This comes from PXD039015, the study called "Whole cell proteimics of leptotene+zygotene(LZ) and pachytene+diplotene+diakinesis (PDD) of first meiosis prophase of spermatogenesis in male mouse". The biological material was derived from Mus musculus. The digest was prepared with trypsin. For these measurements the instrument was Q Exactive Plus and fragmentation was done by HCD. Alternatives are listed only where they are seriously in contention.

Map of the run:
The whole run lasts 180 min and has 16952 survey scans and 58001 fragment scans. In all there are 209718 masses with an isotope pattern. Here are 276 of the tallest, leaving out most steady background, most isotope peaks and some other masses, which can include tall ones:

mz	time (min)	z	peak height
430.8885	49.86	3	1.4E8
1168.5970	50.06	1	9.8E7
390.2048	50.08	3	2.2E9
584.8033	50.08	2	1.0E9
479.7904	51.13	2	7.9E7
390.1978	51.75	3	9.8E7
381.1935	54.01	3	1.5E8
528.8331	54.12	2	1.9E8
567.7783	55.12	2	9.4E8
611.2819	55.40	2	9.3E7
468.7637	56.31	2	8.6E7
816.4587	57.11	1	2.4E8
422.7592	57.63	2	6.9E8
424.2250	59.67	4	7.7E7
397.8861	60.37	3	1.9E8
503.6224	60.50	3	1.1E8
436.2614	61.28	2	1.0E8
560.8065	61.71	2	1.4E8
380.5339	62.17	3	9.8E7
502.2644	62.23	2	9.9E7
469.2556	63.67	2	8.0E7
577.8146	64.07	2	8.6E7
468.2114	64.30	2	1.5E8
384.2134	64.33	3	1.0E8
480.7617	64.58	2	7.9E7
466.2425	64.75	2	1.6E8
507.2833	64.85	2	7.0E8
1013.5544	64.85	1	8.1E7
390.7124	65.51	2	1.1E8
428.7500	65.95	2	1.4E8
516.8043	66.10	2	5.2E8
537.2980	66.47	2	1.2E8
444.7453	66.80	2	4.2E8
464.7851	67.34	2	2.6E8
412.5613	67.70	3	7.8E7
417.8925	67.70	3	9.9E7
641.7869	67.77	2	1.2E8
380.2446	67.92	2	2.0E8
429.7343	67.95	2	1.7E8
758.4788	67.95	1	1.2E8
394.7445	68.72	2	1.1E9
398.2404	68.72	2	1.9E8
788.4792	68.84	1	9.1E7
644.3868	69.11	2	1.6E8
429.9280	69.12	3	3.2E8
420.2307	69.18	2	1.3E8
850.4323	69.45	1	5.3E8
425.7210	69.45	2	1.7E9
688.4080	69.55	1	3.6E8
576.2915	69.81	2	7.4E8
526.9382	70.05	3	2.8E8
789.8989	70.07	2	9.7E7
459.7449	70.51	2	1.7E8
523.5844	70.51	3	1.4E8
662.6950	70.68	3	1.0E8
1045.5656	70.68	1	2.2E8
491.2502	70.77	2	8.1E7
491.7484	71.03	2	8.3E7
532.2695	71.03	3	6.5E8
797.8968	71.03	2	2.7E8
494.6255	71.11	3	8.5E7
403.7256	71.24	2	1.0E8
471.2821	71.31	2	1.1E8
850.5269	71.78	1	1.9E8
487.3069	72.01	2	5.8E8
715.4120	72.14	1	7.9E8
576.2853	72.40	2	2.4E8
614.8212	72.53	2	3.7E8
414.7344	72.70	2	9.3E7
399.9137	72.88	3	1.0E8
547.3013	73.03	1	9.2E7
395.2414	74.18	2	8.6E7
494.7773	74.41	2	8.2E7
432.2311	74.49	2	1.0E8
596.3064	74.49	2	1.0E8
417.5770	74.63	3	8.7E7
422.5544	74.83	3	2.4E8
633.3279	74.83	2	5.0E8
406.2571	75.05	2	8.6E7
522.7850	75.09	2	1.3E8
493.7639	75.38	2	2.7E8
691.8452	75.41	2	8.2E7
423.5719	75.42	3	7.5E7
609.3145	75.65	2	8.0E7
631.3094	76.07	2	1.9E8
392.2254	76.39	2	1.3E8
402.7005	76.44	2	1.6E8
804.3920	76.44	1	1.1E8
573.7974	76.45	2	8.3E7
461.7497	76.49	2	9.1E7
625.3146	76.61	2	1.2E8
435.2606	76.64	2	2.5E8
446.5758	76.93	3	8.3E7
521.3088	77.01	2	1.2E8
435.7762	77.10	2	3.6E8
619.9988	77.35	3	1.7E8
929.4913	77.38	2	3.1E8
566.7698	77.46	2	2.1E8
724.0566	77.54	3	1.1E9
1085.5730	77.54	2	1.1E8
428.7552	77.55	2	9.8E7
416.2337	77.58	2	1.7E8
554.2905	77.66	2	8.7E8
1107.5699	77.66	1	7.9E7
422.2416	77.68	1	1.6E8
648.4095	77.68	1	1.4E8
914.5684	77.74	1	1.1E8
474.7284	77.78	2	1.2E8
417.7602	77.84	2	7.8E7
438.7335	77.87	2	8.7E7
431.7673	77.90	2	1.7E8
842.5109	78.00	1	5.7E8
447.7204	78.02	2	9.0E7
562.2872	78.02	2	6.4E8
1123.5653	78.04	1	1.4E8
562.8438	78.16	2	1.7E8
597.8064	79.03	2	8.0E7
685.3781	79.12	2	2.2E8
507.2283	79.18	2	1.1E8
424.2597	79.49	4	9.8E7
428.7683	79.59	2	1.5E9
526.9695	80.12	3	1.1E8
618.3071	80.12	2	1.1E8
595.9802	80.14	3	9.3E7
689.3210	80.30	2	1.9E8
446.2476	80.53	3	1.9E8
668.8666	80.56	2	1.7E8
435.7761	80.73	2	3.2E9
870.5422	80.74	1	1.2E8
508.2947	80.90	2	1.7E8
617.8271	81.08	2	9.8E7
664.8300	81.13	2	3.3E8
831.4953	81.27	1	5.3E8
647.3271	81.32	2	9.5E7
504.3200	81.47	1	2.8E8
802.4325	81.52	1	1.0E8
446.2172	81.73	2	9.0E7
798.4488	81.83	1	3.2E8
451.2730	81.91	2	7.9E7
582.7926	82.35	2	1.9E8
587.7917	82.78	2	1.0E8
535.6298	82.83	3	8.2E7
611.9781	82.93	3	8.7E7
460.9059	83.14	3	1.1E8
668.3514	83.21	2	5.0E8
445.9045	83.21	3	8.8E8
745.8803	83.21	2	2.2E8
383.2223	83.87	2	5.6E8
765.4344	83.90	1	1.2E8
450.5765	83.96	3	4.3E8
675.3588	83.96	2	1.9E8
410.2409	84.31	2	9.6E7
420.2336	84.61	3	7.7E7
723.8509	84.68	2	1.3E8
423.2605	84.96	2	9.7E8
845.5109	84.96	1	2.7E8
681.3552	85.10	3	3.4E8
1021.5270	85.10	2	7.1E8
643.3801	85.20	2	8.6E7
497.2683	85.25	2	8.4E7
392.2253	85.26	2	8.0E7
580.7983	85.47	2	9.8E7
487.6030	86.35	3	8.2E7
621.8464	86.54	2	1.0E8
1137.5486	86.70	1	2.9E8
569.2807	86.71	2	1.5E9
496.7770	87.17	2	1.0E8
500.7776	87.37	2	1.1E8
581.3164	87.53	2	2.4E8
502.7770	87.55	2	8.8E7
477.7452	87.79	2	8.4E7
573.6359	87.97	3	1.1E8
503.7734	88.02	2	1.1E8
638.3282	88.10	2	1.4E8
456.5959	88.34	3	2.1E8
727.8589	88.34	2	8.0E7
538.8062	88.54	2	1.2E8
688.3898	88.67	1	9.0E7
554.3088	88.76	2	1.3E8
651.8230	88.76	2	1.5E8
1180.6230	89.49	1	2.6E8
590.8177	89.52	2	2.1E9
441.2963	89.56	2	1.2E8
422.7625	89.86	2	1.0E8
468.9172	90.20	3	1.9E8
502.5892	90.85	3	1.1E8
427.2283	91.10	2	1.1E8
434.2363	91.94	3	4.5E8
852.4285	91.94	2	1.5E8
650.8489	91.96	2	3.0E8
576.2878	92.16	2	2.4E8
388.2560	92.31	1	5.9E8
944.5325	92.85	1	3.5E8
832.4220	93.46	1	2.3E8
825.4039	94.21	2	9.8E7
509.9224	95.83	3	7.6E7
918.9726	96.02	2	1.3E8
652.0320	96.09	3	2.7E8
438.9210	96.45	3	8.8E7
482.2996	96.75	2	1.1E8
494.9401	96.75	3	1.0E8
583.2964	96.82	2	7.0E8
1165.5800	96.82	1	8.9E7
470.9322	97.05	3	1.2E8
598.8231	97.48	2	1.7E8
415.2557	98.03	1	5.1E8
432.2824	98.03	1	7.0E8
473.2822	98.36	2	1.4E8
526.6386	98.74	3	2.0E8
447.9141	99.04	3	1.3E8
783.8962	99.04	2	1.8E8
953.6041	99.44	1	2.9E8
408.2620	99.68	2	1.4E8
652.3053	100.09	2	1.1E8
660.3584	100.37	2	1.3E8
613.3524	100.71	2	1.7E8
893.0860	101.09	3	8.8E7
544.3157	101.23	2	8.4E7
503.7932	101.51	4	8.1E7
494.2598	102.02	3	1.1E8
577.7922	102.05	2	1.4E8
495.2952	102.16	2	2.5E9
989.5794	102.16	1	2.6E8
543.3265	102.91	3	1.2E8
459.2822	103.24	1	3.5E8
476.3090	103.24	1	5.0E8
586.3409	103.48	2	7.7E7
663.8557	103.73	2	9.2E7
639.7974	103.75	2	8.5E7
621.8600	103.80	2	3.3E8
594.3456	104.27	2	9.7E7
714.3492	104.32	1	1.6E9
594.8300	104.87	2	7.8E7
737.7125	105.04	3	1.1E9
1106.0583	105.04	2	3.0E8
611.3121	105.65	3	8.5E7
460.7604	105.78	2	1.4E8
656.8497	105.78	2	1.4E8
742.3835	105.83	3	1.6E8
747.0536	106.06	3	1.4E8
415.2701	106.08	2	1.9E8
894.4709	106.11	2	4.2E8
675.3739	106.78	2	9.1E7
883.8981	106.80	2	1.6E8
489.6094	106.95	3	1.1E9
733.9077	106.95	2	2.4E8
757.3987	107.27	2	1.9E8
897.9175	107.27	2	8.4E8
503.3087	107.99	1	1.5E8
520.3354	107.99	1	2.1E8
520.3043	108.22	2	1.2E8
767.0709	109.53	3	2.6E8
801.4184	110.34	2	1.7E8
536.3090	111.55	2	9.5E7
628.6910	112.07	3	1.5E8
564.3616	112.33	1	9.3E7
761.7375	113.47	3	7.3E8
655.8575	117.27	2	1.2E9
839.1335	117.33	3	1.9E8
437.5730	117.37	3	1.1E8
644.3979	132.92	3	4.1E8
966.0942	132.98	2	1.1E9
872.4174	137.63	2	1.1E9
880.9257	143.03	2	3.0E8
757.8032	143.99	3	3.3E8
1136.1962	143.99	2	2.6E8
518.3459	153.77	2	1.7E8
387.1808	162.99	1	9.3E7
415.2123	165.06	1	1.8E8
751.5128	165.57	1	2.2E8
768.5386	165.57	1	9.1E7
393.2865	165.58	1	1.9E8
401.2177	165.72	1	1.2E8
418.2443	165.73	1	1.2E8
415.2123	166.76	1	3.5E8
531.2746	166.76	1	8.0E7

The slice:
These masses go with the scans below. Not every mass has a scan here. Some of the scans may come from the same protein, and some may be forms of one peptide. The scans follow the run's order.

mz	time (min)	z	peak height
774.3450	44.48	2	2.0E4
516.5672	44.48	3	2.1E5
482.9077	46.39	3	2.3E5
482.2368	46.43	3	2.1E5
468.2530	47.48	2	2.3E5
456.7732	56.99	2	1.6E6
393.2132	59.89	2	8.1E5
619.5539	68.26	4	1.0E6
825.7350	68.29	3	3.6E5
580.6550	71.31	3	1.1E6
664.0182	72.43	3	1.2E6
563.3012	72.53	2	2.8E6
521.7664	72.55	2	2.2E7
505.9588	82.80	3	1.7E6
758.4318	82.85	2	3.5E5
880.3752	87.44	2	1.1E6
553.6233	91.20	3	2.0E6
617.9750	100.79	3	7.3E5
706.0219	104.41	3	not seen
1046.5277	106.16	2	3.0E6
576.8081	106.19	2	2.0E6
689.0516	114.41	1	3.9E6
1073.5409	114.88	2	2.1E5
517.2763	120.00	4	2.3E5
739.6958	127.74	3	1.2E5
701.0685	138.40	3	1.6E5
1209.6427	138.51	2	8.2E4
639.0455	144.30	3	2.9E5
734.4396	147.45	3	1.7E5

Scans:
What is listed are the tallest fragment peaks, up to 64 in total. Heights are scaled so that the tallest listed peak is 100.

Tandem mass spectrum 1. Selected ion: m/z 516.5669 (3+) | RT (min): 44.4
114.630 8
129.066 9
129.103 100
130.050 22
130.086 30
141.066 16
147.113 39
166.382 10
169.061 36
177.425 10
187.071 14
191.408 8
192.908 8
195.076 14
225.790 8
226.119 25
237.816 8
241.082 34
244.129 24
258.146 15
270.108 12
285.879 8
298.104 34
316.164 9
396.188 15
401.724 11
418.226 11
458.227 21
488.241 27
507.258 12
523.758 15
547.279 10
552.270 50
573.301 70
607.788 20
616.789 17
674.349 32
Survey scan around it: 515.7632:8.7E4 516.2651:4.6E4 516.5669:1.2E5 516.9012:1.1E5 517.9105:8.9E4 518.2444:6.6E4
Peaks accounted for:
| m/z | ion |
|---|---|
| 129.103 | y1-H2O+ |
| 130.086 | y1-NH3+ |
| 147.113 | y1+ |
| 169.061 | b2-H2O+ |
| 187.071 | b2+ |
| 258.146 | y2-H2O+ |
| 298.104 | b3-H2O+ |
| 418.226 | y4+ |
| 458.227 | int KEEA |
| 488.241 | y9++ |
| 523.758 | y10++ |
| 547.279 | y5+ |
| 552.270 | y11++ |
| 607.788 | y12-H2O++ |
| 616.789 | y12++ |
Top candidate: EGEEGAGNKEEAAEK
Match probability: 0.99

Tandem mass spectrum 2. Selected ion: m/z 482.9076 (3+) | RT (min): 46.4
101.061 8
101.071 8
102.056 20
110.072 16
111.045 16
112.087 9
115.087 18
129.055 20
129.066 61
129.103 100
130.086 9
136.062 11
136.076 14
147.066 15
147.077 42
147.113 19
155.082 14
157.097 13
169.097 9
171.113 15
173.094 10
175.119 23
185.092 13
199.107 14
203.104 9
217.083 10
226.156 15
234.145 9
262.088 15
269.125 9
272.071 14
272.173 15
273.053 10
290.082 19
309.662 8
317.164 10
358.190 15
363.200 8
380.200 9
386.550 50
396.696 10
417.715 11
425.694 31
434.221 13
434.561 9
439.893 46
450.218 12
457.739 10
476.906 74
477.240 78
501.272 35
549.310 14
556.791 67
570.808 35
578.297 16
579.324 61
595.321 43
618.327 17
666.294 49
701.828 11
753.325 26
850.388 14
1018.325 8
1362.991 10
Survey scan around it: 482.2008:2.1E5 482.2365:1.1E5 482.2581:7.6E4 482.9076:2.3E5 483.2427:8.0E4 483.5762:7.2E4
Peaks accounted for:
| m/z | ion |
|---|---|
| 102.056 | imm E |
| 129.103 | y1-H2O+ |
| 130.086 | y1-NH3+ |
| 147.113 | y1+ |
| 171.113 | a2+ |
| 199.107 | b2+ |
| 234.145 | y2+ |
| 425.694 | y8++ |
| 450.218 | y4+ |
| 578.297 | b6-NH3+ |
| 595.321 | b6+ |
| 666.294 | y6+ |
| 753.325 | y7+ |
| 850.388 | y8+ |
Top candidate: TPKPGNPSSEESSK via the M+2 peak
Match probability: 0.99

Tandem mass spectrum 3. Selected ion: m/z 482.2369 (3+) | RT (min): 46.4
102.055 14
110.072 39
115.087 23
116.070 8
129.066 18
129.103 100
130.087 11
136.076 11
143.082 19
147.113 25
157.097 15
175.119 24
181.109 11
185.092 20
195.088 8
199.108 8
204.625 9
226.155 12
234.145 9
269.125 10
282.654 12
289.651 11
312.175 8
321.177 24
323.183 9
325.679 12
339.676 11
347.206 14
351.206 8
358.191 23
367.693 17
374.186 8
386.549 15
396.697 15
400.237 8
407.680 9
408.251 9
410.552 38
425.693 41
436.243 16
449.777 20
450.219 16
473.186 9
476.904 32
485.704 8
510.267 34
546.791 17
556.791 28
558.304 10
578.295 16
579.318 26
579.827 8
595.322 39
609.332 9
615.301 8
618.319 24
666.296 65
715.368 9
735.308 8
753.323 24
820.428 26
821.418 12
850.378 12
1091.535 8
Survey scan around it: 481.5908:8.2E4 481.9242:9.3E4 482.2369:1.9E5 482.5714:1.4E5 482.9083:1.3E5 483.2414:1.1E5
Peaks accounted for:
| m/z | ion |
|---|---|
| 102.055 | imm E |
| 129.103 | y1-H2O+ |
| 130.087 | y1-NH3+ |
| 147.113 | y1+ |
| 199.108 | b2+ |
| 234.145 | y2+ |
| 269.125 | int PGN |
| 289.651 | b6-NH3++ |
| 321.177 | y3+ |
| 425.693 | y8++ |
| 450.219 | y4+ |
| 578.295 | b6-NH3+ |
| 595.322 | b6+ |
| 666.296 | y6+ |
| 753.323 | y7+ |
| 850.378 | y8+ |
Top candidate: TPKPGNPSSEESSK
Match probability: 0.99

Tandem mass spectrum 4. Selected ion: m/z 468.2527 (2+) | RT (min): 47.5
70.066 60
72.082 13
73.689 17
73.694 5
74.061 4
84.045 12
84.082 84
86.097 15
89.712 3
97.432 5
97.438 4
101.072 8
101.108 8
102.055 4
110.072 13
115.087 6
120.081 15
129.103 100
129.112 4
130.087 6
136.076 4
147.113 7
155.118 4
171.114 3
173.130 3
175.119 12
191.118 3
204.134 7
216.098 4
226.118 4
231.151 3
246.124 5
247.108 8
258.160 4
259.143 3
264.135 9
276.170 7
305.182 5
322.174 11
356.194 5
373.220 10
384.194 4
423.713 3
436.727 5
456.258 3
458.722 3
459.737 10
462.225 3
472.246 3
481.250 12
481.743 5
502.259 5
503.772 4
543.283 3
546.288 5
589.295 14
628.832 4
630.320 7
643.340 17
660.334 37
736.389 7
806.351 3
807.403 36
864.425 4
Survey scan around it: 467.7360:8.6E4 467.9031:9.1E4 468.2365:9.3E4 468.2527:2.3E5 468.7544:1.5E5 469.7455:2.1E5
Peaks accounted for:
| m/z | ion |
|---|---|
| 70.066 | imm P |
| 74.061 | imm T |
| 84.045 | imm E-H2O |
| 84.082 | imm K-NH3 |
| 101.108 | a1+ |
| 102.055 | imm E |
| 120.081 | imm F |
| 129.112 | imm R |
| 175.119 | y1+ |
| 258.160 | b2-H2O+ |
| 259.143 | b2-NH3+ |
| 276.170 | b2+ |
| 356.194 | y3-NH3+ |
| 373.220 | y3+ |
| 459.737 | prec-NH3++ |
| 502.259 | y4+ |
| 589.295 | y5+ |
| 660.334 | b6+ |
| 807.403 | y7+ |
Top candidate: KFASEPTR
Match probability: 0.99

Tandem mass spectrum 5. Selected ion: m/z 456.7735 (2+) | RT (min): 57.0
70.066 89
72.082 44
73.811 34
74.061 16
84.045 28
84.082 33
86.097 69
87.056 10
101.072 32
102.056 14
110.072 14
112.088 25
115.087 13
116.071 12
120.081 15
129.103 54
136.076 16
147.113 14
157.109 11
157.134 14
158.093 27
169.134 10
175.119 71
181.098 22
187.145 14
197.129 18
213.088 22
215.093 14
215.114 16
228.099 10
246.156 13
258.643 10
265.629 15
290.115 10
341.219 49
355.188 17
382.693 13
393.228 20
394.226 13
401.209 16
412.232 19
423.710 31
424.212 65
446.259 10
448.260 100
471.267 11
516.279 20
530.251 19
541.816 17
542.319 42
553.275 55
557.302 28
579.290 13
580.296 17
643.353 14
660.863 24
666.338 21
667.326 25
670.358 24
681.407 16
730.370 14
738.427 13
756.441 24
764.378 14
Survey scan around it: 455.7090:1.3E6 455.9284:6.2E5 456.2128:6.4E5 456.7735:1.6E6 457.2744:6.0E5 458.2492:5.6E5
Peaks accounted for:
| m/z | ion |
|---|---|
| 70.066 | imm P |
| 86.097 | imm L/I |
| 87.056 | imm N |
| 112.088 | imm R-NH3 |
| 157.109 | y1-H2O+ |
| 158.093 | y1-NH3+ |
| 175.119 | y1+ |
| 215.114 | y2-NH3+ |
| 448.260 | prec-NH3++ |
| 471.267 | b4+ |
| 643.353 | y6+ |
| 681.407 | b6+ |
| 738.427 | b7+ |
| 756.441 | y7+ |
Top candidate: RLNSPIGR
Match probability: 0.99

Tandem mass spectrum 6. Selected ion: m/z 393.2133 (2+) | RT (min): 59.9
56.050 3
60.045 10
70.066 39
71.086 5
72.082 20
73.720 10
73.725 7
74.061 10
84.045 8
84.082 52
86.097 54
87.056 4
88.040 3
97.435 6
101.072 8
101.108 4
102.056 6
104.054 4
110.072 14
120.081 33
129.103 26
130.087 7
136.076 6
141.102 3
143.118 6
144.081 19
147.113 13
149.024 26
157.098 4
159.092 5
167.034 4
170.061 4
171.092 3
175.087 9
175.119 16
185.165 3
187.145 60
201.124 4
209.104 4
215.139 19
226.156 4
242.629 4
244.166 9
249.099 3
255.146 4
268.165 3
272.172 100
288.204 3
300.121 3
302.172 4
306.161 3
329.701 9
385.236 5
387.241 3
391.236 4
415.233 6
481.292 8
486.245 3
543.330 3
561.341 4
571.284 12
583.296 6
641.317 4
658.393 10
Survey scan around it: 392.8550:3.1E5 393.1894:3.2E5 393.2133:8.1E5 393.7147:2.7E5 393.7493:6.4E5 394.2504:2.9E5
Peaks accounted for:
| m/z | ion |
|---|---|
| 60.045 | imm S |
| 70.066 | imm P |
| 74.061 | a1+ |
| 86.097 | imm L/I |
| 88.040 | imm D |
| 175.119 | y1+ |
| 187.145 | a2+ |
| 201.124 | int LS |
| 215.139 | b2+ |
| 242.629 | y4++ |
| 255.146 | y2-NH3+ |
| 272.172 | y2+ |
| 300.121 | int SPD |
| 302.172 | b3+ |
| 571.284 | y5+ |
Top candidate: TLSPDPR
Match probability: 0.80
Probably co-isolated: KPGIFPK, charge 2, m/z 393.75; its peaks: y1+ 147.113, b2+ 226.156, y2+ 244.166, y3+ 391.236, b5+ 543.330, y5+ 561.341, y6+ 658.393

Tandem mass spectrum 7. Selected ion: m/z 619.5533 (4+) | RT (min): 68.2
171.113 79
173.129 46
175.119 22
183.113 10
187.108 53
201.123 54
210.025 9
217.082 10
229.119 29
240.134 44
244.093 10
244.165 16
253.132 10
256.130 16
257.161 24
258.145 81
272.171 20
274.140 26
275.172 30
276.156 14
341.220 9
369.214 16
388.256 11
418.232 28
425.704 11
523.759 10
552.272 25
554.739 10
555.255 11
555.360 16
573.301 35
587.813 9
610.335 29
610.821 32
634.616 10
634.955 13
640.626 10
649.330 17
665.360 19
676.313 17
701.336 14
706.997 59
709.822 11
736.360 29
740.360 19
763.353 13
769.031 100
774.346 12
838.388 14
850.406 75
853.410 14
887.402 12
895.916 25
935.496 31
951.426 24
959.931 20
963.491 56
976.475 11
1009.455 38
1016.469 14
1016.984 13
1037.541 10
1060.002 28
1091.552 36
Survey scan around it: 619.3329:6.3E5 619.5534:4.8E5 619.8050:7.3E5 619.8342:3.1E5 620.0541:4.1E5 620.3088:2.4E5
Relative to scan 1, the neutral mass is about 927.51 Da heavier. Recurring here: scan 1's y4+, y10++ and y11++.
Peaks accounted for:
| m/z | ion |
|---|---|
| 171.113 | b2+ |
| 240.134 | b3-H2O+ |
| 258.145 | b3+ |
| 274.140 | y5++ |
| 276.156 | y2+ |
| 418.232 | y4+ |
| 523.759 | y10++ |
| 552.272 | y11++ |
| 676.313 | y6+ |
| 706.997 | y20+++ |
| 709.822 | y14++ |
| 769.031 | y22+++ |
| 774.346 | y15++ |
| 838.388 | y16++ |
| 887.402 | y17-NH3++ |
| 895.916 | y17++ |
| 951.426 | y18-NH3++ |
| 959.931 | y18++ |
| 1016.469 | y19++ |
| 1060.002 | y20++ |
Top candidate: AVSVSIQDKEGEEGAGNKEEAAEK
Match probability: 0.99

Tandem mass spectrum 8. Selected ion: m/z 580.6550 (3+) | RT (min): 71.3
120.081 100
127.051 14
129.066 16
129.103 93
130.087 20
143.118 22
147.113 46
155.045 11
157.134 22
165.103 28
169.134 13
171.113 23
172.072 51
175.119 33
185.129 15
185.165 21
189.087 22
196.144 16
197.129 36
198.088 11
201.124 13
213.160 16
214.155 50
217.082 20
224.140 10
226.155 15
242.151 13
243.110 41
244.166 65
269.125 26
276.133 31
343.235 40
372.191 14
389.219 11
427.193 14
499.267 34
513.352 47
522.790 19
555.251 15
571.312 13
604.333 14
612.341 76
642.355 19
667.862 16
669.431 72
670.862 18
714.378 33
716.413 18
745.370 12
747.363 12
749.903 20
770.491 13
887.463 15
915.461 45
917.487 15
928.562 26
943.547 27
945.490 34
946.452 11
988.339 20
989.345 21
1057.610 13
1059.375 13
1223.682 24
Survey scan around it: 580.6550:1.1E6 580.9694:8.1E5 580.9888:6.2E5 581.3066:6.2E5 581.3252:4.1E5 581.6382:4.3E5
Peaks accounted for:
| m/z | ion |
|---|---|
| 120.081 | imm F |
| 129.103 | y1-H2O+ |
| 130.087 | y1-NH3+ |
| 147.113 | y1+ |
| 214.155 | a2+ |
| 224.140 | b2-H2O+ |
| 242.151 | b2+ |
| 343.235 | y3+ |
| 372.191 | b3-NH3+ |
| 389.219 | b3+ |
| 427.193 | int QPSN |
| 499.267 | b4-H2O+ |
| 555.251 | int PSNQQ |
| 612.341 | y11++ |
| 667.862 | y12-NH3++ |
| 669.431 | y6+ |
| 749.903 | y13++ |
| 1223.682 | y11+ |
Top candidate: QIFQPSNQQPTKPVK
Match probability: 0.90

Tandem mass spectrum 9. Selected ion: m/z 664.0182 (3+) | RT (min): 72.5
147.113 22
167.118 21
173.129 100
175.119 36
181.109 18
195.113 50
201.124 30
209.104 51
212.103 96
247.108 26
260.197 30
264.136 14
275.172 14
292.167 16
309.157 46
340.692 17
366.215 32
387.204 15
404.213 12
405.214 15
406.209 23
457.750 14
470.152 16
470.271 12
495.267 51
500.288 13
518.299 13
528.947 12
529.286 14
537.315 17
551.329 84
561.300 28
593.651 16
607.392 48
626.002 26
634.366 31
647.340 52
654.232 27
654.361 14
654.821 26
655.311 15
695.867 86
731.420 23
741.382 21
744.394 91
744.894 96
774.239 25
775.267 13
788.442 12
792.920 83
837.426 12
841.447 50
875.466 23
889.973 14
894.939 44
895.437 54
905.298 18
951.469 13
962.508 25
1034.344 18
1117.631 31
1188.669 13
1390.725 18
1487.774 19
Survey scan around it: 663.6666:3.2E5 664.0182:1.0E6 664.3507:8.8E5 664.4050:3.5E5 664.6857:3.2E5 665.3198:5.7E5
Peaks accounted for:
| m/z | ion |
|---|---|
| 175.119 | y1+ |
| 212.103 | b3+ |
| 292.167 | int PPP |
| 309.157 | b4+ |
| 366.215 | y7++ |
| 406.209 | b5+ |
| 537.315 | y5+ |
| 593.651 | y18+++ |
| 626.002 | y19+++ |
| 634.366 | y6+ |
| 647.340 | y13++ |
| 695.867 | y14++ |
| 731.420 | y7+ |
| 744.394 | y15++ |
| 744.894 | y15++ iso1 |
| 788.442 | y8+ |
| 792.920 | y16++ |
| 841.447 | y17++ |
| 889.973 | y18++ |
| 962.508 | y10+ |
| 1390.725 | y14+ |
| 1487.774 | y15+ |
Top candidate: GGPPPPPPPPHSSGPPPPPAR
Match probability: 0.99

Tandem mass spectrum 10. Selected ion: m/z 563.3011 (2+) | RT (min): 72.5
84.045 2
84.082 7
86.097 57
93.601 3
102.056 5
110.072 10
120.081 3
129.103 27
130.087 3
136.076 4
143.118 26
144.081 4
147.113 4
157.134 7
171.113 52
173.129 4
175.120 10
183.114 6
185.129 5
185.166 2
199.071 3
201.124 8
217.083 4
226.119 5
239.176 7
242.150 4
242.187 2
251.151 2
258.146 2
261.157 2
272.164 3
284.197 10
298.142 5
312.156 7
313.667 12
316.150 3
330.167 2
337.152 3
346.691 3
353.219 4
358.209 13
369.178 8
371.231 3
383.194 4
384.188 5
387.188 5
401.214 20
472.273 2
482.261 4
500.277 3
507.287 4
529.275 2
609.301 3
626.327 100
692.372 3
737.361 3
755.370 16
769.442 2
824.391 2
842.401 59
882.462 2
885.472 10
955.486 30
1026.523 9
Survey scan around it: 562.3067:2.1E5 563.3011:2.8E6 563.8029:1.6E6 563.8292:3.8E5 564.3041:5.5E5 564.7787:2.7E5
Peaks accounted for:
| m/z | ion |
|---|---|
| 84.045 | imm E-H2O |
| 86.097 | imm L/I |
| 102.056 | imm E |
| 143.118 | a2+ |
| 157.134 | int AL-CO |
| 171.113 | b2+ |
| 173.129 | int LS-CO |
| 175.120 | y1+ |
| 183.114 | int LS-H2O |
| 185.129 | int AL |
| 199.071 | int SE-H2O |
| 201.124 | int LS |
| 217.083 | int SE |
| 226.119 | int PQ |
| 284.197 | b3+ |
| 312.156 | int LSE-H2O |
| 313.667 | y5++ |
| 330.167 | int LSE |
| 353.219 | b4-H2O+ |
| 371.231 | b4+ |
| 384.188 | y3-NH3+ |
| 401.214 | y3+ |
| 482.261 | b5-H2O+ |
| 500.277 | b5+ |
| 529.275 | y4+ |
| 609.301 | y5-NH3+ |
| 626.327 | y5+ |
| 737.361 | y6-H2O+ |
| 755.370 | y6+ |
| 824.391 | y7-H2O+ |
| 842.401 | y7+ |
| 955.486 | y8+ |
| 1026.523 | y9+ |
Top candidate: VALSEPQPER
Match probability: 0.99

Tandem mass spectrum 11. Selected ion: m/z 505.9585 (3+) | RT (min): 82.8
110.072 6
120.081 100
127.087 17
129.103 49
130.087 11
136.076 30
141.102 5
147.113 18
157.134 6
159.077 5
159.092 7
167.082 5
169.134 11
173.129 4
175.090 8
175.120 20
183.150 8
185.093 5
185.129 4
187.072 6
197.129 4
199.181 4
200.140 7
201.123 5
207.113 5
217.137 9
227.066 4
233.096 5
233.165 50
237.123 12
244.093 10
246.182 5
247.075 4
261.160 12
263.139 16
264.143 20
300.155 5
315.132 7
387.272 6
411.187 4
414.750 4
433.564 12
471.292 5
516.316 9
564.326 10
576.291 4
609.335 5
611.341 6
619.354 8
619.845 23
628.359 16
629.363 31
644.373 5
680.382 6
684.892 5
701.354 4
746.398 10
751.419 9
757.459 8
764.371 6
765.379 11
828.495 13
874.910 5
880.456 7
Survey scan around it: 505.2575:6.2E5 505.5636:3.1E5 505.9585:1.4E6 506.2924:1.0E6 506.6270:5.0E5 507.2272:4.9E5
Peaks accounted for:
| m/z | ion |
|---|---|
| 120.081 | imm F |
| 129.103 | y1-H2O+ |
| 130.087 | y1-NH3+ |
| 147.113 | y1+ |
| 157.134 | int AL-CO |
| 159.077 | int GT |
| 173.129 | int TV-CO |
| 185.129 | int AL |
| 187.072 | int DA |
| 200.140 | int AK |
| 201.123 | int TV |
| 233.165 | a2+ |
| 244.093 | int QD |
| 246.182 | y2+ |
| 261.160 | b2+ |
| 300.155 | int DAL |
| 315.132 | int QDA |
| 414.750 | y8++ |
| 471.292 | y9++ |
| 564.326 | y11++ |
| 619.354 | y12-H2O++ |
| 619.845 | y12-NH3++ |
| 628.359 | y12++ |
| 629.363 | y6+ |
| 684.892 | y13++ |
| 757.459 | y7+ |
| 828.495 | y8+ |
Top candidate: FLQDALAKPQGTVK
Match probability: 0.99

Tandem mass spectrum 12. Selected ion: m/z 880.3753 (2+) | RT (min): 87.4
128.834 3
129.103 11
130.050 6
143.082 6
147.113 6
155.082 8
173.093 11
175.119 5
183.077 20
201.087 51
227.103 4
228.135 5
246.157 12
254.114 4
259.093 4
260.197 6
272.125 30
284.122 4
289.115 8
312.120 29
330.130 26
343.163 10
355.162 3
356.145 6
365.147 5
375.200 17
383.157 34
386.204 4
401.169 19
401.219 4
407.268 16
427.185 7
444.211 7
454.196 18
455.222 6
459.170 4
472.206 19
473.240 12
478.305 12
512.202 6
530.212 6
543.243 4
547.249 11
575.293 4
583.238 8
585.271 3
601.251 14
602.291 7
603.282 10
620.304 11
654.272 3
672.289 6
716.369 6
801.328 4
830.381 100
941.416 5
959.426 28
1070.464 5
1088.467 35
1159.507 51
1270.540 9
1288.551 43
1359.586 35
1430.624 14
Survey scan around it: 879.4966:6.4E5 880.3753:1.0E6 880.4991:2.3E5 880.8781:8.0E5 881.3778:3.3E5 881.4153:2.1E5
Peaks accounted for:
| m/z | ion |
|---|---|
| 143.082 | int AA |
| 173.093 | a2+ |
| 175.119 | y1+ |
| 183.077 | b2-H2O+ |
| 201.087 | b2+ |
| 227.103 | int EP |
| 246.157 | y2+ |
| 254.114 | int AEA-H2O |
| 259.093 | int EE |
| 272.125 | int AEA |
| 312.120 | b3-H2O+ |
| 330.130 | b3+ |
| 343.163 | int AEAA |
| 356.145 | int EEP |
| 375.200 | y3+ |
| 383.157 | b4-H2O+ |
| 401.169 | b4+ |
| 427.185 | int AEEP |
| 444.211 | a5+ |
| 454.196 | b5-H2O+ |
| 472.206 | b5+ |
| 547.249 | y5+ |
| 583.238 | b6-H2O+ |
| 601.251 | b6+ |
| 654.272 | b7-H2O+ |
| 672.289 | b7+ |
| 801.328 | b8+ |
| 830.381 | y7+ |
| 941.416 | y8-H2O+ |
| 959.426 | y8+ |
| 1070.464 | y9-H2O+ |
| 1088.467 | y9+ |
| 1159.507 | y10+ |
| 1288.551 | y11+ |
| 1359.586 | y12+ |
| 1430.624 | y13+ |
Top candidate: EAEAAEAEEPWGDEAR
Match probability: 0.99

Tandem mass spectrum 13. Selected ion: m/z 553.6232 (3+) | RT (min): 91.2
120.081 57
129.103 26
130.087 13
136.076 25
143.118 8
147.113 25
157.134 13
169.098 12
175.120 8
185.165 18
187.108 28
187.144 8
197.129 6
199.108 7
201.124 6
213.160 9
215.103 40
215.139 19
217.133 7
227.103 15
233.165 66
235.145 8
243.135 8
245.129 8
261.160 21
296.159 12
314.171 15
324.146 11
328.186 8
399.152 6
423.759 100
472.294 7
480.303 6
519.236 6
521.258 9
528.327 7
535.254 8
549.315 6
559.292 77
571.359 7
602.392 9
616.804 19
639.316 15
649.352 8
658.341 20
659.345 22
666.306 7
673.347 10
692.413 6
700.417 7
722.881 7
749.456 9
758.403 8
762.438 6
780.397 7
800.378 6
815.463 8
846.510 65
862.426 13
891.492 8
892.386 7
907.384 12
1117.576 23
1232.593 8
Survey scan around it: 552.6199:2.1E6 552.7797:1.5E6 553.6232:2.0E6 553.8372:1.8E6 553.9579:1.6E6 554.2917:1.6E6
Peaks accounted for:
| m/z | ion |
|---|---|
| 129.103 | y1-H2O+ |
| 130.087 | y1-NH3+ |
| 147.113 | y1+ |
| 187.108 | a2+ |
| 201.124 | y2-NH3+ |
| 215.103 | b2+ |
| 296.159 | b3-H2O+ |
| 314.171 | b3+ |
| 328.186 | int DVL |
| 521.258 | y5+ |
| 559.292 | y10++ |
| 616.804 | y11++ |
| 649.352 | y6+ |
| 673.347 | y12++ |
| 722.881 | y13++ |
| 762.438 | y7+ |
| 780.397 | y14++ |
| 1117.576 | y10+ |
| 1232.593 | y11+ |
Top candidate: VDVLDPEELKSESAK
Match probability: 0.99

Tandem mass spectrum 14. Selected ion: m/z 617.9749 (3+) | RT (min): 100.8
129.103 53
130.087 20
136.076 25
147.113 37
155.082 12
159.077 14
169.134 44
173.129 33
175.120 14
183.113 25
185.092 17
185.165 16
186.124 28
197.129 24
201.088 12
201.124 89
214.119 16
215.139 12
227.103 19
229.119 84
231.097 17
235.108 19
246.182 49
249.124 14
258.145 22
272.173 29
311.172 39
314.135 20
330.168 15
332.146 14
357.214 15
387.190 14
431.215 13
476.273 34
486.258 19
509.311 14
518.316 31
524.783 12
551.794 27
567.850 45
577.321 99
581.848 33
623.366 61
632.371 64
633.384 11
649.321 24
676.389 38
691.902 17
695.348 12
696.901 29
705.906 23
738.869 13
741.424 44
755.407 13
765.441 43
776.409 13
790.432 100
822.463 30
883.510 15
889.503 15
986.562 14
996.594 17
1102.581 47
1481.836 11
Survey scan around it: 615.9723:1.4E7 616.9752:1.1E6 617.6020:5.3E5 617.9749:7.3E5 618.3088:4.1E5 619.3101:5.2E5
Peaks accounted for:
| m/z | ion |
|---|---|
| 129.103 | y1-H2O+ |
| 130.087 | y1-NH3+ |
| 147.113 | y1+ |
| 201.124 | a2+ |
| 229.119 | b2+ |
| 258.145 | y2-H2O+ |
| 357.214 | int EVK |
| 387.190 | y3-H2O+ |
| 551.794 | y9++ |
| 649.321 | y5+ |
| 695.348 | y12++ |
| 738.869 | y13++ |
| 1102.581 | y9+ |
Top candidate: LDFSSAEPEVKPFEEK
Match probability: 0.90

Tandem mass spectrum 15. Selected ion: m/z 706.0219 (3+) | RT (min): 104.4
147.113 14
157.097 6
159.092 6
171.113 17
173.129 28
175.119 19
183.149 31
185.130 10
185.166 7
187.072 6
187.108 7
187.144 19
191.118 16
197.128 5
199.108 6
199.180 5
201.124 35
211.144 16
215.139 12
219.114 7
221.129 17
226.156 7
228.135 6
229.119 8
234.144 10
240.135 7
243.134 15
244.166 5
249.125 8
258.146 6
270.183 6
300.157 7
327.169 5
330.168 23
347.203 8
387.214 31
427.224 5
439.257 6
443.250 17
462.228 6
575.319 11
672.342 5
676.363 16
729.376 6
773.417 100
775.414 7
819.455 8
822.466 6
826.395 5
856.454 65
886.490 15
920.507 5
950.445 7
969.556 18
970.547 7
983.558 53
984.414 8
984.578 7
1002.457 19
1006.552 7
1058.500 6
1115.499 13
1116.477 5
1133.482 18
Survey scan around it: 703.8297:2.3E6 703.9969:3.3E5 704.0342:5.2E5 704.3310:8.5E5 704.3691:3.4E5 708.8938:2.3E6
Peaks accounted for:
| m/z | ion |
|---|---|
| 175.119 | y1+ |
| 226.156 | b2+ |
| 228.135 | int IGG |
| 240.135 | int SIG-H2O |
| 258.146 | int SIG |
| 330.168 | y6-NH3++ |
| 347.203 | y3+ |
| 387.214 | y7++ |
| 462.228 | y4+ |
| 575.319 | y5+ |
| 672.342 | b6+ |
| 676.363 | y6+ |
| 773.417 | y7+ |
| 886.490 | y8+ |
| 983.558 | y9+ |
| 1002.457 | b10+ |
| 1115.499 | b11-H2O+ |
| 1116.477 | b11-NH3+ |
| 1133.482 | b11+ |
Top candidate: KPMDSIGGESMPIPTIDTAR
Match probability: 0.99

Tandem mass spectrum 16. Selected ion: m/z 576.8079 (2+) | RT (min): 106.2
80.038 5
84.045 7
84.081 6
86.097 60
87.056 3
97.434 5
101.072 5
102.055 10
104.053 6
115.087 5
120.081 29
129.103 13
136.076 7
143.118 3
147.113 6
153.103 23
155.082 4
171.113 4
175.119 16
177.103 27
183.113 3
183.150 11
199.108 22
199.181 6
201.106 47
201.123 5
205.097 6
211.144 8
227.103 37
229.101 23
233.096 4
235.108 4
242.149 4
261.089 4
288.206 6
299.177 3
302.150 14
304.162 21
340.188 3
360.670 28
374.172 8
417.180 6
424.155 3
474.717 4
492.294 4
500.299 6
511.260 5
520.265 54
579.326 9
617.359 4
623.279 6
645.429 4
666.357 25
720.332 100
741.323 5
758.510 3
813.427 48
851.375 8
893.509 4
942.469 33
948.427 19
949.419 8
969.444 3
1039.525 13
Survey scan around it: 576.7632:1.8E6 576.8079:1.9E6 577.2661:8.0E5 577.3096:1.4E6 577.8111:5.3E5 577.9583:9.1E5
Peaks accounted for:
| m/z | ion |
|---|---|
| 84.045 | imm E-H2O |
| 86.097 | imm L/I |
| 102.055 | imm E |
| 120.081 | imm F |
| 175.119 | y1+ |
| 183.150 | a2+ |
| 211.144 | b2+ |
| 340.188 | b3+ |
| 374.172 | int PEF |
| 492.294 | y4+ |
| 511.260 | y9-H2O++ |
| 520.265 | y9++ |
| 579.326 | y5+ |
| 666.357 | y6+ |
| 813.427 | y7+ |
| 942.469 | y8+ |
| 1039.525 | y9+ |
Top candidate: IPEFSSFVAR
Match probability: 0.85
Not ruled out: LPEFSFEKR (0.15)
The fragments do not clearly separate these candidates.
Probably co-isolated: GFPMPGFDER, charge 2, m/z 576.76; its peaks: b2+ 205.097, b3+ 302.150, y2+ 304.162, y5+ 623.279, y6+ 720.332, y7+ 851.375, y8+ 948.427

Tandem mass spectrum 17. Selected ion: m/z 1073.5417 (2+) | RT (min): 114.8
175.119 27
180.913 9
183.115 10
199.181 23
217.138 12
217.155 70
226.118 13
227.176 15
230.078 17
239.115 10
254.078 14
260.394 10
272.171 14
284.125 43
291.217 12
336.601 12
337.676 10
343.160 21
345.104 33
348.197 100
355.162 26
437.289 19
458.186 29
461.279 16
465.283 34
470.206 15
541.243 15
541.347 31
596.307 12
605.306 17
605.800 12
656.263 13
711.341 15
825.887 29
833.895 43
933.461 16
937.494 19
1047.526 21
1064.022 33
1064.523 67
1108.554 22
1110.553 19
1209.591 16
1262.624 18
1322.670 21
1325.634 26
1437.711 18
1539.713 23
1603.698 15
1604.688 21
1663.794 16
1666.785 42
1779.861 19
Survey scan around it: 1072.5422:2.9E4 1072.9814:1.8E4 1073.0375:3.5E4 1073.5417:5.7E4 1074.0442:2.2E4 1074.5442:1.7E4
Peaks accounted for: no assignments
Top candidate: no peptide assigned
Seems to contain ions of: APDAWDYSQGFVNEEM[Oxidation]IR, charge 2, m/z 1072.48; its peaks: y1+ 175.119, b3+ 284.125, b4+ 355.162, b5+ 541.243, b6+ 656.263, y13+ 1603.698

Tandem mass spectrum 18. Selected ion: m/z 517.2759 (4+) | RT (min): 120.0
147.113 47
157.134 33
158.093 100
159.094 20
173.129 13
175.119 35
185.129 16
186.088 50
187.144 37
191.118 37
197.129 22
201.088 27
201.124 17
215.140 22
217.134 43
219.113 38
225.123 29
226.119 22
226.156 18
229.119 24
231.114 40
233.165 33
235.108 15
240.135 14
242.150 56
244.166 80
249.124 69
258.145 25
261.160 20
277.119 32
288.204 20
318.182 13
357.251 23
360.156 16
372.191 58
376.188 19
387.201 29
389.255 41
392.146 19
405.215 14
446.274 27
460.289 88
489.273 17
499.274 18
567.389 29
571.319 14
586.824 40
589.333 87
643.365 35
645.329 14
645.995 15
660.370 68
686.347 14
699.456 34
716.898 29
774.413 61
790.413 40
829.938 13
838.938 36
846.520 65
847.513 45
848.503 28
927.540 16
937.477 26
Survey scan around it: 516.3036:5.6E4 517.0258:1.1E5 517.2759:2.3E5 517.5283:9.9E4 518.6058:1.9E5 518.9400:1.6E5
Peaks accounted for:
| m/z | ion |
|---|---|
| 147.113 | y1+ |
| 225.123 | b2-NH3+ |
| 242.150 | b2+ |
| 372.191 | b3-NH3+ |
| 376.188 | int DFI |
| 389.255 | y3+ |
| 392.146 | int FED |
| 446.274 | y4+ |
| 586.824 | y10++ |
| 643.365 | y11++ |
| 716.898 | y12++ |
| 774.413 | y13++ |
| 829.938 | y14-H2O++ |
| 838.938 | y14++ |
Top candidate: LQFEDFIDRVENLGNKK via the M+1 peak
Match probability: 0.99

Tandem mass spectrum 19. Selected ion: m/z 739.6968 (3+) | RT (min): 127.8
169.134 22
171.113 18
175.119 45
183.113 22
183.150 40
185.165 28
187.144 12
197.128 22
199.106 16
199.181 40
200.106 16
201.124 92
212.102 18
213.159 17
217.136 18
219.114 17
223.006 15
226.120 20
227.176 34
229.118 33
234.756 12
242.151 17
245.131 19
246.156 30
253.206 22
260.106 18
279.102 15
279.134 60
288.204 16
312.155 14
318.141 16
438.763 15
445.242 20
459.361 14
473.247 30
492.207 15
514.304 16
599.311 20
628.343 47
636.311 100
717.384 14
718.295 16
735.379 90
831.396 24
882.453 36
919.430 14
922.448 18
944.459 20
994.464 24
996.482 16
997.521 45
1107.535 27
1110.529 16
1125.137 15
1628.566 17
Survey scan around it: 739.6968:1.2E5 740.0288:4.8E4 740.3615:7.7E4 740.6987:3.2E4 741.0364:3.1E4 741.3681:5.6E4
Peaks accounted for:
| m/z | ion |
|---|---|
| 175.119 | y1+ |
| 199.181 | a2+ |
| 227.176 | b2+ |
| 445.242 | b3+ |
| 473.247 | y4+ |
| 636.311 | y5+ |
| 735.379 | y6+ |
| 831.396 | b6+ |
| 882.453 | y7+ |
| 944.459 | b7+ |
| 996.482 | y8+ |
| 1107.535 | b8+ |
| 1110.529 | y9+ |
Top candidate: LLW[Dioxidation]EQELYNNFVYNSPR
Match probability: 0.90

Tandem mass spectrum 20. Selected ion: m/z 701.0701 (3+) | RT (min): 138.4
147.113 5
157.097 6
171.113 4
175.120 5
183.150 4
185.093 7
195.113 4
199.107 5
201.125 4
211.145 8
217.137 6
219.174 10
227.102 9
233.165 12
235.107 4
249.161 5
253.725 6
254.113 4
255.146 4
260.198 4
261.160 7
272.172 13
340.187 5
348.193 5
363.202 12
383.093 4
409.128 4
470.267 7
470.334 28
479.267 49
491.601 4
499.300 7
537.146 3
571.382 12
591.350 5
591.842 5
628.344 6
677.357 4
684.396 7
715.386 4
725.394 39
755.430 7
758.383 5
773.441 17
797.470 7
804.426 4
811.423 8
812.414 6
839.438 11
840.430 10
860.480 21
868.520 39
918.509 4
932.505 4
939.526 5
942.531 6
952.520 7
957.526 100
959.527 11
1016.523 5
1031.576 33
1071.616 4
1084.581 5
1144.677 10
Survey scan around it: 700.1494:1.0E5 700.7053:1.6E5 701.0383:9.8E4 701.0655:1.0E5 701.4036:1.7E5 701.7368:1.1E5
Peaks accounted for:
| m/z | ion |
|---|---|
| 147.113 | y1+ |
| 157.097 | int PS-CO |
| 171.113 | int TP-CO |
| 185.093 | int PS |
| 199.107 | int TP |
| 211.145 | b2-NH3+ |
| 235.107 | int AY |
| 260.198 | y2+ |
| 348.193 | int LAY |
| 470.267 | y9-H2O++ |
| 470.334 | y4+ |
| 479.267 | y9++ |
| 571.382 | y5+ |
| 684.396 | b6+ |
| 755.430 | y7-H2O+ |
| 773.441 | y7+ |
| 797.470 | b7+ |
| 860.480 | y8+ |
| 868.520 | b8+ |
| 939.526 | y9-H2O+ |
| 957.526 | y9+ |
| 1031.576 | b9+ |
| 1144.677 | b10+ |
Top candidate: VKLDDLLAYLPSSDTPLLK
Match probability: 0.99

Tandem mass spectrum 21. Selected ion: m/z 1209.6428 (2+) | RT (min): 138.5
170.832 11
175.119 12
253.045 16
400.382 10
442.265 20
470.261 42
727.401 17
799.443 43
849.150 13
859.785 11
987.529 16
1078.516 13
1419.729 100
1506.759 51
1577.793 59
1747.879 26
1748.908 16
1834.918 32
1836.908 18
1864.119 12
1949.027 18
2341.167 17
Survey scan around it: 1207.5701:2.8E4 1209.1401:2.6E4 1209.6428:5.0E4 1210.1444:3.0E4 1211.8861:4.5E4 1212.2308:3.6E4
Peaks accounted for:
| m/z | ion |
|---|---|
| 175.119 | y1+ |
| 442.265 | a5+ |
| 470.261 | b5+ |
| 727.401 | b8+ |
| 799.443 | y7+ |
| 987.529 | y9+ |
| 1419.729 | y13+ |
| 1506.759 | y14+ |
| 1577.793 | y15+ |
| 1834.918 | y18+ |
Top candidate: DLLGAISGIASPYTASTPNINSVR via the M+1 peak
Match probability: 0.90

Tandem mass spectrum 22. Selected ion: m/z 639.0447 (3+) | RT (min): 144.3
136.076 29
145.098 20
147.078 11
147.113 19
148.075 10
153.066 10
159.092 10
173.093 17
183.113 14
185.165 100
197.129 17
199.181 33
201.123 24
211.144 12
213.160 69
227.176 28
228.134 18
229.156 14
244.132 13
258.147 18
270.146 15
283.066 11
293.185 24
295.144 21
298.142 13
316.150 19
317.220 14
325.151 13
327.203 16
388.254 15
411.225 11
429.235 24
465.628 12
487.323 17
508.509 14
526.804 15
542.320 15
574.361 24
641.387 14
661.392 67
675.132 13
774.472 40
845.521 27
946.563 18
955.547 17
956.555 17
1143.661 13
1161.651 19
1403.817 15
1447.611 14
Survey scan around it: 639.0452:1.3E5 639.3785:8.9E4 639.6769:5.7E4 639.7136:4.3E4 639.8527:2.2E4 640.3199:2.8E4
Peaks accounted for:
| m/z | ion |
|---|---|
| 145.098 | int AT-CO |
| 147.113 | y1+ |
| 173.093 | int AT |
| 183.113 | int LS-H2O |
| 185.165 | a2+ |
| 199.181 | int LL-CO |
| 201.123 | int LS |
| 213.160 | b2+ |
| 227.176 | int LL |
| 229.156 | y2-NH3+ |
| 244.132 | int ATA |
| 258.147 | int LGS |
| 298.142 | int LSD-H2O |
| 316.150 | int LSD |
| 317.220 | y3+ |
| 388.254 | y4+ |
| 429.235 | int LSDL |
| 487.323 | y5+ |
| 574.361 | y6+ |
| 641.387 | b6+ |
| 661.392 | y7+ |
| 774.472 | y8+ |
| 845.521 | y9+ |
| 946.563 | y10+ |
| 1161.651 | y13+ |
Top candidate: LVLSDLLGSATALSSVAAVK
Match probability: 0.99

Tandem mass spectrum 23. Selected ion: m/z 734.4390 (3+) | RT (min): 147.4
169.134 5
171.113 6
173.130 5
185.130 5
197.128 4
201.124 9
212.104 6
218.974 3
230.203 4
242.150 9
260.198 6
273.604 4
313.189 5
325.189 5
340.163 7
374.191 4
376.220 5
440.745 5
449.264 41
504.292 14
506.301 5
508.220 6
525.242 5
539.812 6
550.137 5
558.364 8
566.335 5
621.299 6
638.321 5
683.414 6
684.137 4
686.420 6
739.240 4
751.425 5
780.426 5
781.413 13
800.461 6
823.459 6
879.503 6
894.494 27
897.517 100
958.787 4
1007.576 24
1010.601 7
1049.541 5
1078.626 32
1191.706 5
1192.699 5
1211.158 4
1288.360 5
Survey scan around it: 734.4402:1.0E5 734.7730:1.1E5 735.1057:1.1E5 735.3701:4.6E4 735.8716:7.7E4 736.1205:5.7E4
Peaks accounted for:
| m/z | ion |
|---|---|
| 185.130 | int LA |
| 212.104 | int PN |
| 242.150 | int LQ |
| 260.198 | y2+ |
| 325.189 | int IPN |
| 340.163 | int PNQ |
| 440.745 | y8-NH3++ |
| 449.264 | y8++ |
| 506.301 | b5-NH3+ |
| 525.242 | int PNQNA |
| 558.364 | y5+ |
| 686.420 | y6+ |
| 781.413 | b7+ |
| 800.461 | y7+ |
| 894.494 | b8+ |
| 897.517 | y8+ |
| 1007.576 | b9+ |
| 1010.601 | y9+ |
| 1078.626 | b10+ |
| 1191.706 | b11+ |
| 1192.699 | b11+ iso1 |
Top candidate: APILQEEILALIPNQNALLK
Match probability: 0.98

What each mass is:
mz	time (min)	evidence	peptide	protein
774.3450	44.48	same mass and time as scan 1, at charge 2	EGEEGAGNKEEAAEK	Pbdc1
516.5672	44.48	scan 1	EGEEGAGNKEEAAEK	Pbdc1
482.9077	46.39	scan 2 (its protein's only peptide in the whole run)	TPKPGNPSSEESSK via the M+2 peak	Fam193b (rests on one peptide)
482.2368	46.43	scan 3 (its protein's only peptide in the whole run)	TPKPGNPSSEESSK	Fam193b (rests on one peptide)
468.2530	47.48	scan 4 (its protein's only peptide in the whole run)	KFASEPTR	Tipin (rests on one peptide)
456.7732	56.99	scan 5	RLNSPIGR	Polr2b
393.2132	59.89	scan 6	TLSPDPR (uncertain)	Parn, if the peptide is right
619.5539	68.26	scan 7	AVSVSIQDKEGEEGAGNKEEAAEK	Pbdc1
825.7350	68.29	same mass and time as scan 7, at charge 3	AVSVSIQDKEGEEGAGNKEEAAEK	Pbdc1
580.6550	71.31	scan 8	QIFQPSNQQPTKPVK	Zmym2 (or a close relative)
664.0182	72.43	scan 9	GGPPPPPPPPHSSGPPPPPAR	Wasl
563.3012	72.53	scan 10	VALSEPQPER	Srrt
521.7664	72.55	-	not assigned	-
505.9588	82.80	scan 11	FLQDALAKPQGTVK	Dars2
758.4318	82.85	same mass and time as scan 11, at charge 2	FLQDALAKPQGTVK	Dars2
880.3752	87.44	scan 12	EAEAAEAEEPWGDEAR	Men1
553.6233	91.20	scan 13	VDVLDPEELKSESAK	Pbdc1
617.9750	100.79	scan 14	LDFSSAEPEVKPFEEK	Dock9
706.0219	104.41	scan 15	KPMDSIGGESMPIPTIDTAR	Papolg
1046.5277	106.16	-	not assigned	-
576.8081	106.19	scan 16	IPEFSSFVAR	Dars2
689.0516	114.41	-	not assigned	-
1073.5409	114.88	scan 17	not assigned	-
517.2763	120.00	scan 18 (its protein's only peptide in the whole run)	LQFEDFIDRVENLGNKK via the M+1 peak	Tipin (rests on one peptide)
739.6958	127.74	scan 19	LLW[Dioxidation]EQELYNNFVYNSPR	Wasl
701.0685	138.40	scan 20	VKLDDLLAYLPSSDTPLLK	Cog1
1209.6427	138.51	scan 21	DLLGAISGIASPYTASTPNINSVR via the M+1 peak	Dock9
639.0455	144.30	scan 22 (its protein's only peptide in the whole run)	LVLSDLLGSATALSSVAAVK	Utp14b (rests on one peptide)
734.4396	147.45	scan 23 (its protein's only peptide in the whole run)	APILQEEILALIPNQNALLK	Cenpq (rests on one peptide)

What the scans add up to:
- Scans 1, 7 and 13: 3 peptides of Protein PBDC1 (Pbdc1, Q9D0B6). These scans cover residues 84-98 and 157-180 of its 198 residues.
- Scans 4 and 18: 2 peptides of TIMELESS-interacting protein (Tipin, Q91WA1). These scans cover residues 115-131 and 183-190 of its 278 residues.
- Scans 9 and 19: 2 peptides of Actin nucleation-promoting factor WASL (Wasl, Q91YD9). These scans cover residues 85-101 and 282-302 of its 501 residues.
- Scans 11 and 16: 2 peptides of Aspartate--tRNA ligase, mitochondrial (Dars2, Q8BIP0). These scans cover residues 40-49 and 354-367 of its 653 residues.
- Scans 14 and 21: 2 peptides of Dedicator of cytokinesis protein 9 (Dock9, Q8BIK4). These scans cover residues 359-374 and 1234-1257 of its 2055 residues.